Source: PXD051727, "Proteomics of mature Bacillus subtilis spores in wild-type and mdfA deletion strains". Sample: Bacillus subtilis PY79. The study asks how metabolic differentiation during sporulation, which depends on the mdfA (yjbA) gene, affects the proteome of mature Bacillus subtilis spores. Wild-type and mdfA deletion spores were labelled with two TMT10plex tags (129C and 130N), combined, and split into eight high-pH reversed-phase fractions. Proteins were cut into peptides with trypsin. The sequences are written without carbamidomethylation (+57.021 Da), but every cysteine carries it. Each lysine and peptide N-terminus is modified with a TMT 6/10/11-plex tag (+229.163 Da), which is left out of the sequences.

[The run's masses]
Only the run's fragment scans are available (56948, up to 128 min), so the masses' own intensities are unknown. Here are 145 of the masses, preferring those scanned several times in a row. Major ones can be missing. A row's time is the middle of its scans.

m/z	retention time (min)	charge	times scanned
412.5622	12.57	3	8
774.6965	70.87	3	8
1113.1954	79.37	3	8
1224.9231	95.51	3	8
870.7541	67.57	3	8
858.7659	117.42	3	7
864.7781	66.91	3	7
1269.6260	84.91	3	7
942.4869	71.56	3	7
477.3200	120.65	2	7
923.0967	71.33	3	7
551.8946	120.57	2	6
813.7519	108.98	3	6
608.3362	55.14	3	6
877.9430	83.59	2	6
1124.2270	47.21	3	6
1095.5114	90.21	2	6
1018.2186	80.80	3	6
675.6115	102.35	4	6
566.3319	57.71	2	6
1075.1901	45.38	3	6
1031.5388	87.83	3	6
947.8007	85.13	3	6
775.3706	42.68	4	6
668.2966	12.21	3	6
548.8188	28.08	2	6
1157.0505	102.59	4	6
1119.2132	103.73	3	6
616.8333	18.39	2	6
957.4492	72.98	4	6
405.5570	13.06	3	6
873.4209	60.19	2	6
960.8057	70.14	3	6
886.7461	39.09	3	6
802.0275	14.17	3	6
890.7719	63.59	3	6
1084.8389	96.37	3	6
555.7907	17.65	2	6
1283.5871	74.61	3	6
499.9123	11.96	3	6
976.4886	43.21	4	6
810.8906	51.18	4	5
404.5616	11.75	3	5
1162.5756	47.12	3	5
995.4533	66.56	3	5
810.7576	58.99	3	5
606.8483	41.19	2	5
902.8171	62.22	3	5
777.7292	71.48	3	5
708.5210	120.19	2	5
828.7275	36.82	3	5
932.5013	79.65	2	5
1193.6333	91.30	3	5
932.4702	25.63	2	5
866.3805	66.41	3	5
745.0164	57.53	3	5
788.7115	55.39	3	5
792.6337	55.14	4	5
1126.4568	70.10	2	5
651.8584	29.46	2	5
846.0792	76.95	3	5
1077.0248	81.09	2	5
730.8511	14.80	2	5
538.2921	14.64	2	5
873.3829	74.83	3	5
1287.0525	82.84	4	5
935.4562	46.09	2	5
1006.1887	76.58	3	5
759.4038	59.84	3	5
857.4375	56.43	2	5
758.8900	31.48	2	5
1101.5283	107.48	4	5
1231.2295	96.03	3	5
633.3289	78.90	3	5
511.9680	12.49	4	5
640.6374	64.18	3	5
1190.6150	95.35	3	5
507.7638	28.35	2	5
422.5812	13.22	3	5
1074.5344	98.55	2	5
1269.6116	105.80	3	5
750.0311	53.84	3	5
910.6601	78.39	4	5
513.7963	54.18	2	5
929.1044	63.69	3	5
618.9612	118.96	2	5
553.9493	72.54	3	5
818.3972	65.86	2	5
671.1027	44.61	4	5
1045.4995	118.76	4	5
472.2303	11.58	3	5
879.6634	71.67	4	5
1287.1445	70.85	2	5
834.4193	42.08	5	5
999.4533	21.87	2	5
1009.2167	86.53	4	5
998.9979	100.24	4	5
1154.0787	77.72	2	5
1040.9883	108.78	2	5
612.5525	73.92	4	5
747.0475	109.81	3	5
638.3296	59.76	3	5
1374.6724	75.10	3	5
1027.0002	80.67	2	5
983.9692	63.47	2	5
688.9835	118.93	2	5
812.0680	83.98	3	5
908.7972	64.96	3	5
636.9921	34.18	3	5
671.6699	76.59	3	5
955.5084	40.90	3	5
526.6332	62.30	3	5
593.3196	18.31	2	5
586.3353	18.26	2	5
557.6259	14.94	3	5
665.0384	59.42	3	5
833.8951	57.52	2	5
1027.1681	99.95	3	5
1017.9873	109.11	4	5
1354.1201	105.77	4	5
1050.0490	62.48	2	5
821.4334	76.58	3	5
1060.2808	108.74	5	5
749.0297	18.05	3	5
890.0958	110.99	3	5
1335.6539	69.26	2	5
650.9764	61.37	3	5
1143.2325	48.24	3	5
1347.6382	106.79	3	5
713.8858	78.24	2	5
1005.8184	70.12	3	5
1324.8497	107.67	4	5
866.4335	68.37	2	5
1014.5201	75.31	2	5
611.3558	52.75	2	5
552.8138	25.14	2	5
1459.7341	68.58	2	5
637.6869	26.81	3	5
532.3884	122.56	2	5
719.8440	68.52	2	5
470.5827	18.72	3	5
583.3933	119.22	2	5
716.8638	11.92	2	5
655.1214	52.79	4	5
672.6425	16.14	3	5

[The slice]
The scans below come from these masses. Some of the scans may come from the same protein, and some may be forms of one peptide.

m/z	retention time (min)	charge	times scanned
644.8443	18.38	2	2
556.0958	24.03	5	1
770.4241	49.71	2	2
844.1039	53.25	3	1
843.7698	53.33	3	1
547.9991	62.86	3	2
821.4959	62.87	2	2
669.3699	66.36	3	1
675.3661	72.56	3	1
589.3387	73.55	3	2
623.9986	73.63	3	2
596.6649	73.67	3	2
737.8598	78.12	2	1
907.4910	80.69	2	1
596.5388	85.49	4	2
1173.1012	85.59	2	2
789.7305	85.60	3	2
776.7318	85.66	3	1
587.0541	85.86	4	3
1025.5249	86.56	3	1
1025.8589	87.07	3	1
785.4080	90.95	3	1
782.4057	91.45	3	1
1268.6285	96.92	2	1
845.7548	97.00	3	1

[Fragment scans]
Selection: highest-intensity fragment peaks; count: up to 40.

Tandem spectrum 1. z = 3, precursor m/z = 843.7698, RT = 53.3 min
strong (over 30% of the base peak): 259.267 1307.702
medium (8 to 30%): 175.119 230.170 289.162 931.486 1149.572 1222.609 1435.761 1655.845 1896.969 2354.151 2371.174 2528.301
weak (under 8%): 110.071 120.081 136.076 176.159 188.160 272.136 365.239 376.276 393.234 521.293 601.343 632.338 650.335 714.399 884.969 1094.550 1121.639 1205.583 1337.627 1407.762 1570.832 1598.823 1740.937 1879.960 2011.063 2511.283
Explained peaks: 136.076: immonium Y, 175.119: y1, 230.170: tag ion, 272.136: y2-NH3, 289.162: y2, 365.239: a1, 393.234: b1, 521.293: b2, 632.338: y5, 650.335: b3, 884.969: b11 2+, 931.486: y8, 1094.550: y9, 1121.639: b5, 1205.583: y10-NH3, 1222.609: y10, 1307.702: b7, 1337.627: y11, 1407.762: a8, 1435.761: b8, 1570.832: a9, 1598.823: b9, 1655.845: b10, 1879.960: y14, 2011.063: b13
Top candidate: YQENKADQYGIELTENR (high, 99%)
Source protein: Uncharacterized metalloprotease YhfN (yhfN, P40769)

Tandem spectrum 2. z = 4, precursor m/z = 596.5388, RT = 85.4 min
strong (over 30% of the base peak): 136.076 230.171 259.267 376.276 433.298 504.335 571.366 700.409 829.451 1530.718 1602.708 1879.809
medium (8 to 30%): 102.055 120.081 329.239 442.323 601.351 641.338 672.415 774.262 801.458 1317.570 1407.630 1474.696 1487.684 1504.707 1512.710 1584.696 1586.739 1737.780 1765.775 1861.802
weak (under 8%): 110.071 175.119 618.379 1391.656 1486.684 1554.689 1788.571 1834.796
Explained peaks: 102.055: immonium E, 120.081: immonium F, 136.076: immonium Y, 230.171: tag ion, 329.239: b1, 376.276: y1, 433.298: y2, 442.323: b2, 504.335: y3, 571.366: b3, 601.351: y4-NH3, 618.379: y4, 672.415: a4, 700.409: b4, 801.458: a5, 829.451: b5, 1317.570: b9, 1407.630: y11, 1487.684: b11, 1554.689: y12, 1584.696: b12-H2O, 1602.708: b12, 1737.780: a13, 1765.775: b13, 1861.802: b14-H2O, 1879.809: b14
Top candidate: VLEEEFSSELGDYNAGK with a calcium ion in place of two protons (+37.947 Da); the site is not settled (fairly high, 90%)
Source protein: Uncharacterized protein YkzE (ykzE, O31659)

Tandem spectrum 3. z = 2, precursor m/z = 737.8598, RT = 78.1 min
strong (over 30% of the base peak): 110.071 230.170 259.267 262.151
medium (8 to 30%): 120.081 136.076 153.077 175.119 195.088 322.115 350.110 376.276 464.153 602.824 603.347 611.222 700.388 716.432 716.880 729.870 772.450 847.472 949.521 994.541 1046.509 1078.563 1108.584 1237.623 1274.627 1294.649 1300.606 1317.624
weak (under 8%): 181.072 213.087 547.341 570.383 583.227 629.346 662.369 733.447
Explained peaks: none
Top candidate: no reliable match

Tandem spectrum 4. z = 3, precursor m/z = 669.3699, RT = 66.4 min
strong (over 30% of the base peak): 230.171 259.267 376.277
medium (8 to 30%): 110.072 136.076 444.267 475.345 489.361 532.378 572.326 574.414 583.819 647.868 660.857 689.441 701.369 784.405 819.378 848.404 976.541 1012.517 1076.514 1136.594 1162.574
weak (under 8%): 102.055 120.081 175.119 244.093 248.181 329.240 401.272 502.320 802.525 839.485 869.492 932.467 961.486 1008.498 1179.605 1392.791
Explained peaks: 102.055: immonium E, 230.171: tag ion, 329.240: b1, 376.277: y1, 444.267: b2, 475.345: y2, 572.326: b3, 574.414: y3, 689.441: y4, 701.369: b4, 784.405: b5-CH4SO, 802.525: y5, 848.404: b5, 961.486: b6, 1012.517: b7-CH4SO, 1076.514: b7
Top candidate: VDQEM(+15.99)LDQIDVVK (high, 99%)
Source protein: PTS system trehalose-specific EIIBC component (treP, P39794)

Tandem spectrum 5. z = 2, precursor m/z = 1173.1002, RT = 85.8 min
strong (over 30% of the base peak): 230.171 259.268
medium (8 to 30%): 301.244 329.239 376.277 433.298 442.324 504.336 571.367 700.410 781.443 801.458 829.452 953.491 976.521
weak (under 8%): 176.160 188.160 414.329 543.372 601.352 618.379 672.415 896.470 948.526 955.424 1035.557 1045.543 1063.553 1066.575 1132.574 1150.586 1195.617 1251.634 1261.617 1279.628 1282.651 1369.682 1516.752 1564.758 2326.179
Compared with scan 2, the neutral mass is about 37.94 Da lighter. The peaks in common include that scan's b2, b3, b4, b5, y1, y2, y3 and y4. Moved by the same mass: scan 2's b9 to 1279.628, b12 to 1564.758, y11 to 1369.682, y12 to 1516.752.
Explained peaks: 230.171: tag ion, 301.244: a1, 329.239: b1, 376.277: y1, 414.329: a2, 433.298: y2, 442.324: b2, 504.336: y3, 543.372: a3, 571.367: b3, 601.352: y4-NH3, 618.379: y4, 672.415: a4, 700.410: b4, 781.443: y5, 801.458: a5, 829.452: b5, 896.470: y6, 948.526: a6, 953.491: y7, 976.521: b6, 1035.557: a7, 1045.543: b7-H2O, 1063.553: b7, 1066.575: y8, 1132.574: b8-H2O, 1150.586: b8, 1195.617: y9, 1251.634: a9, 1261.617: b9-H2O, 1279.628: b9, 1282.651: y10, 1369.682: y11, 1516.752: y12, 1564.758: b12
Top candidate: VLEEEFSSELGDYNAGK (high, 99%)
Source protein: Uncharacterized protein YkzE (ykzE, O31659)

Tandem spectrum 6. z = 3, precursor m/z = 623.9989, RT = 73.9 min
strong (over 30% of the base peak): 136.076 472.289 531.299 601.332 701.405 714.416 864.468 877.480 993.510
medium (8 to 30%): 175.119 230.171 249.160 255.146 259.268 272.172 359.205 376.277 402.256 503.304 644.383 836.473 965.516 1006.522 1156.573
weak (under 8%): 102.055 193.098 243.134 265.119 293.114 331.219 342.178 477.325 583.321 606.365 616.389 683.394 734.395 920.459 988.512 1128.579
Explained peaks: 102.055: immonium E, 136.076: immonium Y, 175.119: y1, 230.171: tag ion, 243.134: internal-EL, 255.146: y2-NH3, 265.119: internal-YE-CO, 272.172: y2, 293.114: internal-YE, 331.219: b1, 342.178: y3-NH3, 359.205: y3, 402.256: b2, 472.289: y4, 503.304: a3, 531.299: b3, 583.321: y5-H2O, 601.332: y5, 616.389: a4, 644.383: b4, 683.394: b5-H2O, 701.405: b5, 714.416: y6, 836.473: a6, 864.468: b6, 877.480: y7, 965.516: a7, 988.512: y8-H2O, 993.510: b7, 1006.522: y8, 1128.579: a8, 1156.573: b8
Top candidate: TAELGYEYIELSPR (high, 99%)
Source protein: Protein IolH (iolH, P42418)

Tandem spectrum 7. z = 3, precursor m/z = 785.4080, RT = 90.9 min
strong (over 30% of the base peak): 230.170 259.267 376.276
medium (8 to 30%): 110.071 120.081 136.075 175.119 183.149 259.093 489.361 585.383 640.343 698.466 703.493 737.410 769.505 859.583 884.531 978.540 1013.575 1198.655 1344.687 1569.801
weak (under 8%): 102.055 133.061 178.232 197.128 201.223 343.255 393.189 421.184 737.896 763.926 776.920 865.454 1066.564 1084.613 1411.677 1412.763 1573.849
Explained peaks: 102.055: immonium E, 110.071: immonium H, 133.061: y1, 136.075: immonium Y, 230.170: tag ion, 343.255: b1, 421.184: internal-PADH, 585.383: b3, 698.466: b4, 769.505: b5, 884.531: b6, 1013.575: b7, 1084.613: b8, 1198.655: b9
Top candidate: ILELADEANIPADHVYEVN (high, 99%)
Source protein: Uncharacterized metalloprotease YhfN (yhfN, P40769)

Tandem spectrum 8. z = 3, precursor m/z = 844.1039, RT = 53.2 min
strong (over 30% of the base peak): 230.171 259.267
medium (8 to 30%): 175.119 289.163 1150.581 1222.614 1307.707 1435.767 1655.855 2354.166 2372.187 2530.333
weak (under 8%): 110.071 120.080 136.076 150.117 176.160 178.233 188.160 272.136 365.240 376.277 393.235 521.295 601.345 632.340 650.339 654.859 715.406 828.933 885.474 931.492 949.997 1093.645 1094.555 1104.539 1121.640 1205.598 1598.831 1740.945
Explained peaks: 136.076: immonium Y, 175.119: y1, 230.171: tag ion, 272.136: y2-NH3, 289.163: y2, 365.240: a1, 393.235: b1, 521.295: b2, 632.340: y5, 650.339: b3, 931.492: y8, 1093.645: a5, 1094.555: y9, 1121.640: b5, 1222.614: y10, 1307.707: b7, 1435.767: b8, 1598.831: b9, 1655.855: b10
Top candidate: YQENKADQYGIELTENR selected as M+1 (high, 99%)
Source protein: Uncharacterized metalloprotease YhfN (yhfN, P40769)

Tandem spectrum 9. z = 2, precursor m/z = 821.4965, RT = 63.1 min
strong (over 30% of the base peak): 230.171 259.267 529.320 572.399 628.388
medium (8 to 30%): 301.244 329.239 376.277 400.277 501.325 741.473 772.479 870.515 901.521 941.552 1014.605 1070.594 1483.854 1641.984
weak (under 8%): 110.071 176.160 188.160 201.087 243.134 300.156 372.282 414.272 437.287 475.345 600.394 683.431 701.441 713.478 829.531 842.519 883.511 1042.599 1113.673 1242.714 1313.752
Explained peaks: 201.087: internal-AE, 230.171: tag ion, 243.134: internal-IE, 300.156: internal-AEV, 301.244: a1, 329.239: b1, 372.282: a2, 376.277: y1, 400.277: b2, 475.345: y2, 501.325: a3, 529.320: b3, 572.399: y3, 600.394: a4, 628.388: b4, 683.431: y4-H2O, 701.441: y4, 713.478: a5, 741.473: b5, 772.479: y5, 842.519: a6, 870.515: b6, 883.511: y6-H2O, 901.521: y6, 941.552: b7, 1014.605: y7, 1042.599: a8, 1070.594: b8, 1113.673: y8, 1242.714: y9, 1313.752: y10, 1641.984: p
Top candidate: VAEVIEAEPVK (high, 99%)
Source protein: Methionine--tRNA ligase (metG, P37465)

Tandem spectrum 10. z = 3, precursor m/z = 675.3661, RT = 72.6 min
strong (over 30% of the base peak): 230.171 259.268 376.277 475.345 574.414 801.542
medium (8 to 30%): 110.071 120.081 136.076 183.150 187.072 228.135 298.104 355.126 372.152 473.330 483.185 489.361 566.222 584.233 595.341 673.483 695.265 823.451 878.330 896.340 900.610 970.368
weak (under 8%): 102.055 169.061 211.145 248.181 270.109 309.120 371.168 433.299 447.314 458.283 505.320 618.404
Explained peaks: 102.055: immonium E, 136.076: immonium Y, 230.171: tag ion, 376.277: y1, 458.283: b2, 505.320: y2, 618.404: y3
Top candidate: DIYENESLNVLEK (fairly high, 90%)
Source protein: Uncharacterized HTH-type transcriptional regulator YvaF (yvaF, O32228)

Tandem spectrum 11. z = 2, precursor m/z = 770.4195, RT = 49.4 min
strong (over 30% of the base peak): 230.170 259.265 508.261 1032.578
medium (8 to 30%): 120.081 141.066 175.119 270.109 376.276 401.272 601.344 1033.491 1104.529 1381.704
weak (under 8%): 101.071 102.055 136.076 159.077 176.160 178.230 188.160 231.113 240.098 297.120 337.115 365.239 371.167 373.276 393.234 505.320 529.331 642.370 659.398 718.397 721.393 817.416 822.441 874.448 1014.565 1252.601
Explained peaks: 102.055: immonium E, 136.076: immonium Y, 230.170: tag ion, 365.239: a1, 376.276: y1, 393.234: b1, 505.320: y2, 508.261: b2, 718.397: b4, 721.393: y4, 822.441: y5, 1014.565: y7-H2O, 1032.578: y7
Top candidate: YDPLTSEEK (high, 99%)
Source protein: Protein IolH (iolH, P42418)

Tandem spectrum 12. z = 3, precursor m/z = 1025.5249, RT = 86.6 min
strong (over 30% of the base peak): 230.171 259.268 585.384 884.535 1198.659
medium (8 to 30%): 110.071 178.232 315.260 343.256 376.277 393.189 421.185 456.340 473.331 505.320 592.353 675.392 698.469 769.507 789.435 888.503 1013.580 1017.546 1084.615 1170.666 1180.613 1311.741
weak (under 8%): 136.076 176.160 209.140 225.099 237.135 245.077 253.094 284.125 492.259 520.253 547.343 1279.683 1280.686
Against scan 7, this peptide measures about 720.35 Da heavier. The peaks in common include scan 7's b1, b3, b4, b5, b6, b7, b8 and b9.
Explained peaks: 110.071: immonium H, 136.076: immonium Y, 209.140: internal-HV-CO, 225.099: internal-DH-CO, 230.171: tag ion, 237.135: internal-HV, 245.077: internal-DE, 253.094: internal-DH, 284.125: internal-PAD, 315.260: a1, 343.256: b1, 376.277: y1, 421.185: internal-PADH, 456.340: b2, 505.320: y2, 520.253: internal-PADHV, 585.384: b3, 592.353: y3, 675.392: y4-CH4SO, 698.469: b4, 769.507: b5, 789.435: y5-CH4SO, 884.535: b6, 888.503: y6-CH4SO, 1013.580: b7, 1017.546: y7-CH4SO, 1084.615: b8, 1170.666: a9, 1180.613: y8-CH4SO, 1198.659: b9, 1279.683: y9-CH4SO, 1280.686: y9-CH4SO iso1, 1311.741: b10
Top candidate: ILELADEANIPADHVYEVNM(+15.99)SEK (fairly high, 90%)
Source protein: Uncharacterized metalloprotease YhfN (yhfN, P40769)

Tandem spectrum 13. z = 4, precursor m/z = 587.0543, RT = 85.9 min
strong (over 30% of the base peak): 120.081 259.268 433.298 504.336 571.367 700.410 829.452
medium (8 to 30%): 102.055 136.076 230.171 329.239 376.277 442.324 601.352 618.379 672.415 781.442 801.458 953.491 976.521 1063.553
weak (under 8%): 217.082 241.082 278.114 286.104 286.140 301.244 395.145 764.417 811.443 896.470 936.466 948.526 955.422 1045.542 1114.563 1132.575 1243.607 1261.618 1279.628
Same neutral mass as scan 5, at another charge and at about the same time. Shared peaks include scan 5's b9, y1, y2, y3, y4, y5, y6 and y7.
Explained peaks: 102.055: immonium E, 120.081: immonium F, 136.076: immonium Y, 217.082: internal-SE, 230.171: tag ion, 278.114: internal-YN, 286.140: internal-LGD, 301.244: a1, 329.239: b1, 376.277: y1, 433.298: y2, 442.324: b2, 504.336: y3, 571.367: b3, 601.352: y4-NH3, 618.379: y4, 672.415: a4, 700.410: b4, 764.417: y5-NH3, 781.442: y5, 801.458: a5, 811.443: b5-H2O, 829.452: b5, 896.470: y6, 936.466: y7-NH3, 948.526: a6, 953.491: y7, 976.521: b6, 1045.542: b7-H2O, 1063.553: b7, 1132.575: b8-H2O, 1261.618: b9-H2O, 1279.628: b9
Top candidate: VLEEEFSSELGDYNAGK (high, 99%)
Source protein: Uncharacterized protein YkzE (ykzE, O31659)

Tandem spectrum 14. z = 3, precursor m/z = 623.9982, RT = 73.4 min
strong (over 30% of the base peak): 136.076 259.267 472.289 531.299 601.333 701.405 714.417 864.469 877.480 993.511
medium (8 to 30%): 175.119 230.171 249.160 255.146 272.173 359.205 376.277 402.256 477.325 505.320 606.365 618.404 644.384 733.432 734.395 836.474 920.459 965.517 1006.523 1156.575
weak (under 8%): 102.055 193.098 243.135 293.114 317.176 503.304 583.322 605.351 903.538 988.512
Same precursor as scan 6. Shared peaks include that scan's y1, y2, y3, y4, y5, y6, y7 and y8.
Explained peaks: 102.055: immonium E, 136.076: immonium Y, 175.119: y1, 230.171: tag ion, 243.135: internal-EL, 255.146: y2-NH3, 272.173: y2, 293.114: internal-YE, 359.205: y3, 402.256: b2, 472.289: y4, 503.304: a3, 531.299: b3, 583.322: y5-H2O, 601.333: y5, 644.384: b4, 701.405: b5, 714.417: y6, 836.474: a6, 864.469: b6, 877.480: y7, 965.517: a7, 988.512: y8-H2O, 993.511: b7, 1006.523: y8, 1156.575: b8
Top candidate: TAELGYEYIELSPR (high, 99%)
Source protein: Protein IolH (iolH, P42418)

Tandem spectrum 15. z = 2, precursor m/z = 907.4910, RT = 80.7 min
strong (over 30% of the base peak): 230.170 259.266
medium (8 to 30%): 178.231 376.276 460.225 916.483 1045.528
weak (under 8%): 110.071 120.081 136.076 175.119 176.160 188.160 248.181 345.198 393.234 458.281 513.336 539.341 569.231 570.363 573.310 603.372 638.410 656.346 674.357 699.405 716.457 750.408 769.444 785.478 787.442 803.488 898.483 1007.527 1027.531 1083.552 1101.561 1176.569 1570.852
Explained peaks: 136.076: immonium Y, 230.170: tag ion, 345.198: b1, 376.276: y1, 460.225: b2, 539.341: y2, 573.310: b3, 638.410: y3, 656.346: b4-H2O, 674.357: b4, 769.444: y4, 787.442: b5, 916.483: b6, 1027.531: y6, 1045.528: b7, 1176.569: b8
Top candidate: DDLTLEEMVYK (high, 99%)
Source protein: Protein IolH (iolH, P42418)

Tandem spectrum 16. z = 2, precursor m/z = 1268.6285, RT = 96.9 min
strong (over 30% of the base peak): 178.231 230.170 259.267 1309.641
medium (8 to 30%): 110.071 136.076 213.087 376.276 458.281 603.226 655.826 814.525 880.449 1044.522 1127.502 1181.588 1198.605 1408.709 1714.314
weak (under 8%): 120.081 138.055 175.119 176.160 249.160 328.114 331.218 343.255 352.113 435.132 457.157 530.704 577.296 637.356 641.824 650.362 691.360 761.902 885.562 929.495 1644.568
Explained peaks: 110.071: immonium H, 230.170: tag ion, 328.114: internal-PDD, 343.255: b1, 457.157: internal-PDDE, 458.281: b2, 603.226: y5, 929.495: b6, 1044.522: b7, 1181.588: b8, 1309.641: b9, 1408.709: b10
Top candidate: IN(+0.98)GVWEDHQVLAILNPDDEQ selected as M+1 (low, 60%); else IN(+0.98)GVWEDHQVLAILN(+0.98)PDDEQ (very low, 15%)
The 1 Da shift has two readings: isotope or deamidation.
Source protein: Probable N-acetyltransferase YjcK (yjcK, O31633), if the peptide is right

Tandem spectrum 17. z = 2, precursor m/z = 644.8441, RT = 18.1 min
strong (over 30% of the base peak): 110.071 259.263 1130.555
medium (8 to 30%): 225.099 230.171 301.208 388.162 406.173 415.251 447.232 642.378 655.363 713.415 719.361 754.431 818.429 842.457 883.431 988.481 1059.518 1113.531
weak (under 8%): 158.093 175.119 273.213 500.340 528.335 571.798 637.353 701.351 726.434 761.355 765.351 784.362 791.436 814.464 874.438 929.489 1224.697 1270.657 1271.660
Explained peaks: 158.093: y1-NH3, 175.119: y1, 230.171: tag ion, 273.213: a1, 301.208: b1, 415.251: b2, 447.232: y4, 500.340: a3, 528.335: b3, 642.378: b4, 713.415: b5, 761.355: y7, 814.464: a6, 842.457: b6, 874.438: y8, 929.489: b7, 988.481: y9
Top candidate: ANLNAESQGR (high, 99%)
Source protein: Manganese catalase (CatBsu, A0A7R7ZDZ6) (or a close relative)

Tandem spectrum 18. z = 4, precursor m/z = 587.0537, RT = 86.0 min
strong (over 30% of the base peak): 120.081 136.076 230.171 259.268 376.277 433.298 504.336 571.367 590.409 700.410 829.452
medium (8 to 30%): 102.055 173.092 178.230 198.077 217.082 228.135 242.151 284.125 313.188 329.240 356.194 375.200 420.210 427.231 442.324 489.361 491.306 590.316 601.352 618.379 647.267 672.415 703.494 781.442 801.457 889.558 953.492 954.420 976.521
The same neutral mass as scan 5, at another charge and at about the same time. Shared peaks include scan 5's b5, b6, y1, y2, y3, y4, y5 and y7.
Explained peaks: 102.055: immonium E, 120.081: immonium F, 136.076: immonium Y, 217.082: internal-SE, 230.171: tag ion, 329.240: b1, 376.277: y1, 433.298: y2, 442.324: b2, 504.336: y3, 571.367: b3, 601.352: y4-NH3, 618.379: y4, 672.415: a4, 700.410: b4, 781.442: y5, 801.457: a5, 829.452: b5, 953.492: y7, 976.521: b6
Top candidate: VLEEEFSSELGDYNAGK (high, 99%)
Source protein: Uncharacterized protein YkzE (ykzE, O31659)

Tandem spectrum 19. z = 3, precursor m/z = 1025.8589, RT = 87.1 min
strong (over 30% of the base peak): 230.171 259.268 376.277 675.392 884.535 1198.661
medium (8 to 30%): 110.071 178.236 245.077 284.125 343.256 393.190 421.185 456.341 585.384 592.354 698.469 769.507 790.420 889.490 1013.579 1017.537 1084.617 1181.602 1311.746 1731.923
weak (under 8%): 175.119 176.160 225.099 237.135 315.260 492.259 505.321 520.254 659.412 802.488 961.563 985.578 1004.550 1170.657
Against scan 12, the neutral mass is about 1.00 Da heavier. Shared peaks include that scan's b6, b7, b8, b9, b10, y1, y2 and y3.
Explained peaks: 110.071: immonium H, 230.171: tag ion, 237.135: internal-HV, 245.077: internal-DE, 284.125: internal-PAD, 315.260: a1, 343.256: b1, 376.277: y1, 421.185: internal-PADH, 456.341: b2, 505.321: y2, 520.254: internal-PADHV, 585.384: b3, 592.354: y3, 675.392: y4-CH4SO, 698.469: b4, 769.507: b5, 790.420: y5-CH4SO, 884.535: b6, 889.490: y6-CH4SO, 985.578: a7, 1013.579: b7, 1084.617: b8, 1170.657: a9, 1181.602: y8-CH4SO, 1198.661: b9, 1311.746: b10, 1731.923: b14
Top candidate: ILELADEANIPADHVYEVN(+0.98)M(+15.99)SEK (low, 55%); else ILELADEANIPADHVYEVNM(+15.99)SEK selected as M+1 (very low, 30%)
The 1 Da shift has two readings: isotope or deamidation.
Source protein: Uncharacterized metalloprotease YhfN (yhfN, P40769)

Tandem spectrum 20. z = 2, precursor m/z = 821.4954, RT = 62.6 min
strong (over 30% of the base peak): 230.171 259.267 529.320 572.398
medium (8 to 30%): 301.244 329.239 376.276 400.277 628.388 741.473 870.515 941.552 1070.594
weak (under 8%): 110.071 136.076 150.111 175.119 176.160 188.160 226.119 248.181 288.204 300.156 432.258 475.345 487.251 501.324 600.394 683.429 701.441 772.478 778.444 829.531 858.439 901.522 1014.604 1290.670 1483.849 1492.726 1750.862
The same precursor as scan 9. Shared peaks include scan 9's b8, y1, y2, y3, y4, y5, y6 and y7.
Explained peaks: 230.171: tag ion, 300.156: internal-AEV, 301.244: a1, 329.239: b1, 376.276: y1, 400.277: b2, 475.345: y2, 501.324: a3, 529.320: b3, 572.398: y3, 600.394: a4, 628.388: b4, 683.429: y4-H2O, 701.441: y4, 741.473: b5, 772.478: y5, 870.515: b6, 901.522: y6, 941.552: b7, 1014.604: y7, 1070.594: b8
Top candidate: VAEVIEAEPVK (high, 99%)
Source protein: Methionine--tRNA ligase (metG, P37465)

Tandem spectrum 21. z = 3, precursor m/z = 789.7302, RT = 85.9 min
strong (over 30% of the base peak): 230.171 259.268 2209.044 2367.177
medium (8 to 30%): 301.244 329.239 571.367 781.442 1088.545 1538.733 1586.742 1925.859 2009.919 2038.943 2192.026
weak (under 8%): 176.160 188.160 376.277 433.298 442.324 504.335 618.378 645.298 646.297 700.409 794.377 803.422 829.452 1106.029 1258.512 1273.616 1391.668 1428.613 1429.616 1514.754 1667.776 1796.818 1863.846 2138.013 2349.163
Compared with scan 13, the neutral mass is about 21.98 Da heavier. Recurring here: that scan's b3, b4, b5, y1, y2, y3, y4 and y5.
Explained peaks: 230.171: tag ion, 301.244: a1, 329.239: b1, 376.277: y1, 433.298: y2, 442.324: b2, 504.335: y3, 571.367: b3, 618.378: y4, 700.409: b4, 781.442: y5, 829.452: b5, 1391.668: y11, 1538.733: y12, 1586.742: b12, 1667.776: y13, 1796.818: y14, 1863.846: b14, 1925.859: y15, 2038.943: y16, 2367.177: p
Top candidate: VLEEEFSSELGDYNAGK with a sodium ion in place of a proton (+21.982 Da) (unlocalised) (fairly high, 90%)
Source protein: Uncharacterized protein YkzE (ykzE, O31659)

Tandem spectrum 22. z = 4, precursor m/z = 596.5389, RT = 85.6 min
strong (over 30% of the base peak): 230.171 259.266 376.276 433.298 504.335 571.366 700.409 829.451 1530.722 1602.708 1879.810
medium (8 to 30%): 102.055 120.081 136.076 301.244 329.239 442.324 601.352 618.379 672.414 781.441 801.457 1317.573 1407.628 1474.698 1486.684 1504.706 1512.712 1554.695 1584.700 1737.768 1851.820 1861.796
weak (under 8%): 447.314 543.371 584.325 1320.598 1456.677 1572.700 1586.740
The same precursor as scan 2 and at about the same time. Recurring here: that scan's b12, b14, y1, y2, y3, y4, y11 and y12.
Explained peaks: 102.055: immonium E, 120.081: immonium F, 136.076: immonium Y, 230.171: tag ion, 301.244: a1, 329.239: b1, 376.276: y1, 433.298: y2, 442.324: b2, 504.335: y3, 543.371: a3, 571.366: b3, 601.352: y4-NH3, 618.379: y4, 672.414: a4, 700.409: b4, 781.441: y5, 801.457: a5, 829.451: b5, 1317.573: b9, 1320.598: y10, 1407.628: y11, 1554.695: y12, 1584.700: b12-H2O, 1602.708: b12, 1851.820: a14, 1861.796: b14-H2O, 1879.810: b14
Top candidate: VLEEEFSSELGDYNAGK with a calcium ion in place of two protons (+37.947 Da); the site is not settled (fairly high, 90%)
Source protein: Uncharacterized protein YkzE (ykzE, O31659)

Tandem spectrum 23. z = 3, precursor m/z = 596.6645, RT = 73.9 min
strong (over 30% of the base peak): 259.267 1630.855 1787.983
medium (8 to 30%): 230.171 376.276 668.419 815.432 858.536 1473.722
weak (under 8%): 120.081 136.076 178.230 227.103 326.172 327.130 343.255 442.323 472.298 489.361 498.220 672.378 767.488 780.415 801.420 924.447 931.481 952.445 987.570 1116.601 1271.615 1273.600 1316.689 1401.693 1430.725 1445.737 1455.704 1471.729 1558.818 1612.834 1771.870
Explained peaks: 136.076: immonium Y, 230.171: tag ion, 343.255: b1, 376.276: y1, 472.298: b2, 489.361: y2, 672.378: b4, 801.420: b5, 924.447: a6, 952.445: b6, 987.570: y6, 1316.689: y9, 1445.737: y10, 1787.983: p
Top candidate: LEAEEEIAYIK, carrying a sodium ion in place of a proton (+21.982 Da) at an undetermined site (low, 45%); else IEAEEEIAYIK with a sodium ion in place of a proton (+21.982 Da) (unlocalised) (low, 45%)
I/L variants: identical fragment masses.
Source protein: Methionine--tRNA ligase (metG, P37465)

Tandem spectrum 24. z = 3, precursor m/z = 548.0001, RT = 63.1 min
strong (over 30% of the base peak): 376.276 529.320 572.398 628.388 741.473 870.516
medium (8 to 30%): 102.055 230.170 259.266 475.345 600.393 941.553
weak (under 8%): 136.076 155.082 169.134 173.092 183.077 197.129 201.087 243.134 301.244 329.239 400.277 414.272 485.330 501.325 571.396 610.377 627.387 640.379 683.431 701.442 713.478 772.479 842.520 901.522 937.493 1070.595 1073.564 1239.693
The same neutral mass as scan 9, in a different charge state and at about the same time. Shared peaks include that scan's b7, b8, y1, y2, y3, y4, y5 and y6.
Explained peaks: 102.055: immonium E, 169.134: internal-PV-CO, 173.092: internal-AE-CO, 183.077: internal-AE-H2O, 197.129: internal-PV, 201.087: internal-AE, 230.170: tag ion, 243.134: internal-IE, 301.244: a1, 329.239: b1, 376.276: y1, 400.277: b2, 475.345: y2, 501.325: a3, 529.320: b3, 572.398: y3, 600.393: a4, 610.377: b4-H2O, 628.388: b4, 683.431: y4-H2O, 701.442: y4, 713.478: a5, 741.473: b5, 772.479: y5, 842.520: a6, 870.516: b6, 901.522: y6, 941.553: b7, 1070.595: b8
Top candidate: VAEVIEAEPVK (high, 99%)
Source protein: Methionine--tRNA ligase (metG, P37465)

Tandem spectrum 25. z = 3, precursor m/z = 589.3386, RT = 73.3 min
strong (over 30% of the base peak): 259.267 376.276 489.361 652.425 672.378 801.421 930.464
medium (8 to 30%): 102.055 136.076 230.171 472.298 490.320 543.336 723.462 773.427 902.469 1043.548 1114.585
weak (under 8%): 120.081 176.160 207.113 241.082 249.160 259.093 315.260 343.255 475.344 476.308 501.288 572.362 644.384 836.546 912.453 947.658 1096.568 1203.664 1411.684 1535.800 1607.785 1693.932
Explained peaks: 102.055: immonium E, 136.076: immonium Y, 230.171: tag ion, 241.082: internal-EE-H2O, 259.093: internal-EE, 315.260: a1, 343.255: b1, 376.276: y1, 472.298: b2, 489.361: y2, 543.336: b3, 644.384: a4, 652.425: y3, 672.378: b4, 723.462: y4, 773.427: a5, 801.421: b5, 836.546: y5, 902.469: a6, 912.453: b6-H2O, 930.464: b6, 1043.548: b7, 1096.568: b8-H2O, 1114.585: b8
Top candidate: LEAEEEIAYIK (low, 50%); else IEAEEEIAYIK (low, 50%)
I/L variants: identical fragment masses.
Source protein: Methionine--tRNA ligase (metG, P37465)

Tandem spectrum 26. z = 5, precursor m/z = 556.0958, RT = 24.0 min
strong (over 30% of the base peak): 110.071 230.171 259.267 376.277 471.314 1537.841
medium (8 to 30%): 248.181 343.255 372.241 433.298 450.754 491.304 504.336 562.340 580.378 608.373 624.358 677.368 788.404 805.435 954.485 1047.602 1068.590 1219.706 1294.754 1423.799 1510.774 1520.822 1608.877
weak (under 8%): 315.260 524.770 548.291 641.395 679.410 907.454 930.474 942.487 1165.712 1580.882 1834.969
Explained peaks: 110.071: immonium H, 230.171: tag ion, 315.260: a1, 343.255: b1, 376.277: y1, 471.314: b2, 491.304: y2, 562.340: y3, 580.378: a3, 608.373: b3, 677.368: y4, 679.410: b4, 788.404: y5-NH3, 805.435: y5, 942.487: y6, 1165.712: b6, 1294.754: b7, 1423.799: b8, 1520.822: b9-NH3, 1537.841: b9, 1580.882: a10, 1608.877: b10, 1834.969: b12
Top candidate: IQHAEKEENAPEHQDADK (high, 99%)
Source protein: Uncharacterized metalloprotease YhfN (yhfN, P40769)

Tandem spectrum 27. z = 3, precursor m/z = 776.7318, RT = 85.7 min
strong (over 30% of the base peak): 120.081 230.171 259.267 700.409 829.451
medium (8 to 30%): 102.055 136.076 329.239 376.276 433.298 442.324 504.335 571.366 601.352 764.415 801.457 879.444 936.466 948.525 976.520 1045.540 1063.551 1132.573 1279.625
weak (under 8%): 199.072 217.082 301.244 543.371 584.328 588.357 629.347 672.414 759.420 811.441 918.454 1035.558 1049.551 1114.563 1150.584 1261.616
Explained peaks: 102.055: immonium E, 120.081: immonium F, 136.076: immonium Y, 199.072: internal-SE-H2O, 217.082: internal-SE, 230.171: tag ion, 301.244: a1, 329.239: b1, 376.276: y1, 433.298: y2, 442.324: b2, 504.335: y3, 543.371: a3, 571.366: b3, 584.328: y4-NH3, 601.352: y4, 672.414: a4, 700.409: b4, 764.415: y5, 801.457: a5, 811.441: b5-H2O, 829.451: b5, 879.444: y6, 918.454: y7-H2O, 936.466: y7, 948.525: a6, 976.520: b6, 1035.558: a7, 1045.540: b7-H2O, 1049.551: y8, 1063.551: b7, 1132.573: b8-H2O, 1150.584: b8, 1261.616: b9-H2O, 1279.625: b9
Top candidate: VLEEEFSSELGDYN(-17.03)AGK (low, 40%)
Source protein: Uncharacterized protein YkzE (ykzE, O31659), if the peptide is right

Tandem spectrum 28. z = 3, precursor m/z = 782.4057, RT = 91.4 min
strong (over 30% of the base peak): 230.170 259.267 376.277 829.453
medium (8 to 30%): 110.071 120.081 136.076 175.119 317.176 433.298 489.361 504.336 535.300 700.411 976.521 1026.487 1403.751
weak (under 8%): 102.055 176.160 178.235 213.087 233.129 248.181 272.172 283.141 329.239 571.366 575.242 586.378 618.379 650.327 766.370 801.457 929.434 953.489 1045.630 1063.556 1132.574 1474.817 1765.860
The same neutral mass as scan 13, in a different charge state, but 6 min later. Recurring here: scan 13's b5, b6, b7, y1, y2, y3, y4 and y7.
Explained peaks: 102.055: immonium E, 120.081: immonium F, 136.076: immonium Y, 230.170: tag ion, 329.239: b1, 376.277: y1, 433.298: y2, 504.336: y3, 571.366: b3, 618.379: y4, 700.411: b4, 801.457: a5, 829.453: b5, 953.489: y7, 976.521: b6, 1063.556: b7, 1132.574: b8-H2O
Top candidate: VLEEEFSSELGDYNAGK (high, 99%)
Source protein: Uncharacterized protein YkzE (ykzE, O31659)

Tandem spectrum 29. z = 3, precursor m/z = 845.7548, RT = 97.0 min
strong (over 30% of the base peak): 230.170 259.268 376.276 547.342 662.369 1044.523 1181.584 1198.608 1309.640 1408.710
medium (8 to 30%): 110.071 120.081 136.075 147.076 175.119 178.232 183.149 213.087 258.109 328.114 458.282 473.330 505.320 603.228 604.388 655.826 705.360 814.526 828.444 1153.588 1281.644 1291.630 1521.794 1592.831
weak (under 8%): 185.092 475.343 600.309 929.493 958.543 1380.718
Explained peaks: 110.071: immonium H, 147.076: y1, 230.170: tag ion, 258.109: y2-H2O, 328.114: internal-PDD, 458.282: b2, 603.228: y5, 929.493: b6, 1044.523: b7, 1153.588: a8, 1181.584: b8, 1281.644: a9, 1291.630: b9-H2O, 1309.640: b9, 1380.718: a10, 1408.710: b10, 1521.794: b11, 1592.831: b12
Top candidate: IN(+0.98)GVWEDHQVLAILNPDDEQ (high, 98%)
Source protein: Probable N-acetyltransferase YjcK (yjcK, O31633)

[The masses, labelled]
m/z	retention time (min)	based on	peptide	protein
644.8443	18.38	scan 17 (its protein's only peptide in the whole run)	ANLNAESQGR	CatBsu (or a close relative) (rests on one peptide)
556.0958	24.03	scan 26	IQHAEKEENAPEHQDADK	yhfN
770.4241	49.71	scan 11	YDPLTSEEK	iolH
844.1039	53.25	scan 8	YQENKADQYGIELTENR selected as M+1	yhfN
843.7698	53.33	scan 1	YQENKADQYGIELTENR	yhfN
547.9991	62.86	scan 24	VAEVIEAEPVK	metG
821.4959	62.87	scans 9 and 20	VAEVIEAEPVK	metG
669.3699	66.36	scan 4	VDQEM(+15.99)LDQIDVVK	treP
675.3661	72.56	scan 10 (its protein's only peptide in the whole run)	DIYENESLNVLEK	yvaF (rests on one peptide)
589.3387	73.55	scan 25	LEAEEEIAYIK (I or L uncertain)	metG
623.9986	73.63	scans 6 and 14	TAELGYEYIELSPR	iolH
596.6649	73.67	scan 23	LEAEEEIAYIK, carrying a sodium ion in place of a proton (+21.982 Da) at an undetermined site (I or L uncertain)	metG
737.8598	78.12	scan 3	no label	-
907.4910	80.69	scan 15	DDLTLEEMVYK	iolH
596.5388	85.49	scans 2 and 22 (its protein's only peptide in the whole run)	VLEEEFSSELGDYNAGK with a calcium ion in place of two protons (+37.947 Da) (unlocalised)	ykzE (rests on one peptide)
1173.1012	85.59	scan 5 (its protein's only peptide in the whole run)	VLEEEFSSELGDYNAGK	ykzE (rests on one peptide)
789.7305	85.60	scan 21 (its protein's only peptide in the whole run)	VLEEEFSSELGDYNAGK + a sodium ion in place of a proton (+21.982 Da) (site open)	ykzE (rests on one peptide)
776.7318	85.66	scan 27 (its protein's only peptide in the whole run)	VLEEEFSSELGDYN(-17.03)AGK (only a guess)	ykzE, if the peptide is right (rests on one peptide)
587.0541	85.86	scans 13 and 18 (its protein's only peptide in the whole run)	VLEEEFSSELGDYNAGK	ykzE (rests on one peptide)
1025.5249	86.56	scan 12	ILELADEANIPADHVYEVNM(+15.99)SEK	yhfN
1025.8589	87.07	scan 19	ILELADEANIPADHVYEVN(+0.98)M(+15.99)SEK (uncertain)	yhfN
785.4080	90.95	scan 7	ILELADEANIPADHVYEVN	yhfN
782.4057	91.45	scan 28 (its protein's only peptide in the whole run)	VLEEEFSSELGDYNAGK	ykzE (rests on one peptide)
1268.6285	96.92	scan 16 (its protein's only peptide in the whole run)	IN(+0.98)GVWEDHQVLAILNPDDEQ selected as M+1 (uncertain)	yjcK, if the peptide is right (rests on one peptide)
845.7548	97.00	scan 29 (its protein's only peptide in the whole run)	IN(+0.98)GVWEDHQVLAILNPDDEQ	yjcK (rests on one peptide)

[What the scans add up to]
- Scans 1, 7, 8, 12, 19 and 26: 4 peptides of Uncharacterized metalloprotease YhfN (yhfN, P40769). These scans cover residues 217-239, 355-371 and 409-426 of its 426 residues.
- Scans 6, 11, 14 and 15: 3 peptides of Protein IolH (iolH, P42418). These scans cover residues 12-36 and 115-123 of its 289 residues.
- Scans 9, 20, 23, 24 and 25: 2 peptides of Methionine--tRNA ligase (metG, P37465). These scans cover residues 523-533 and 572-582 of its 664 residues.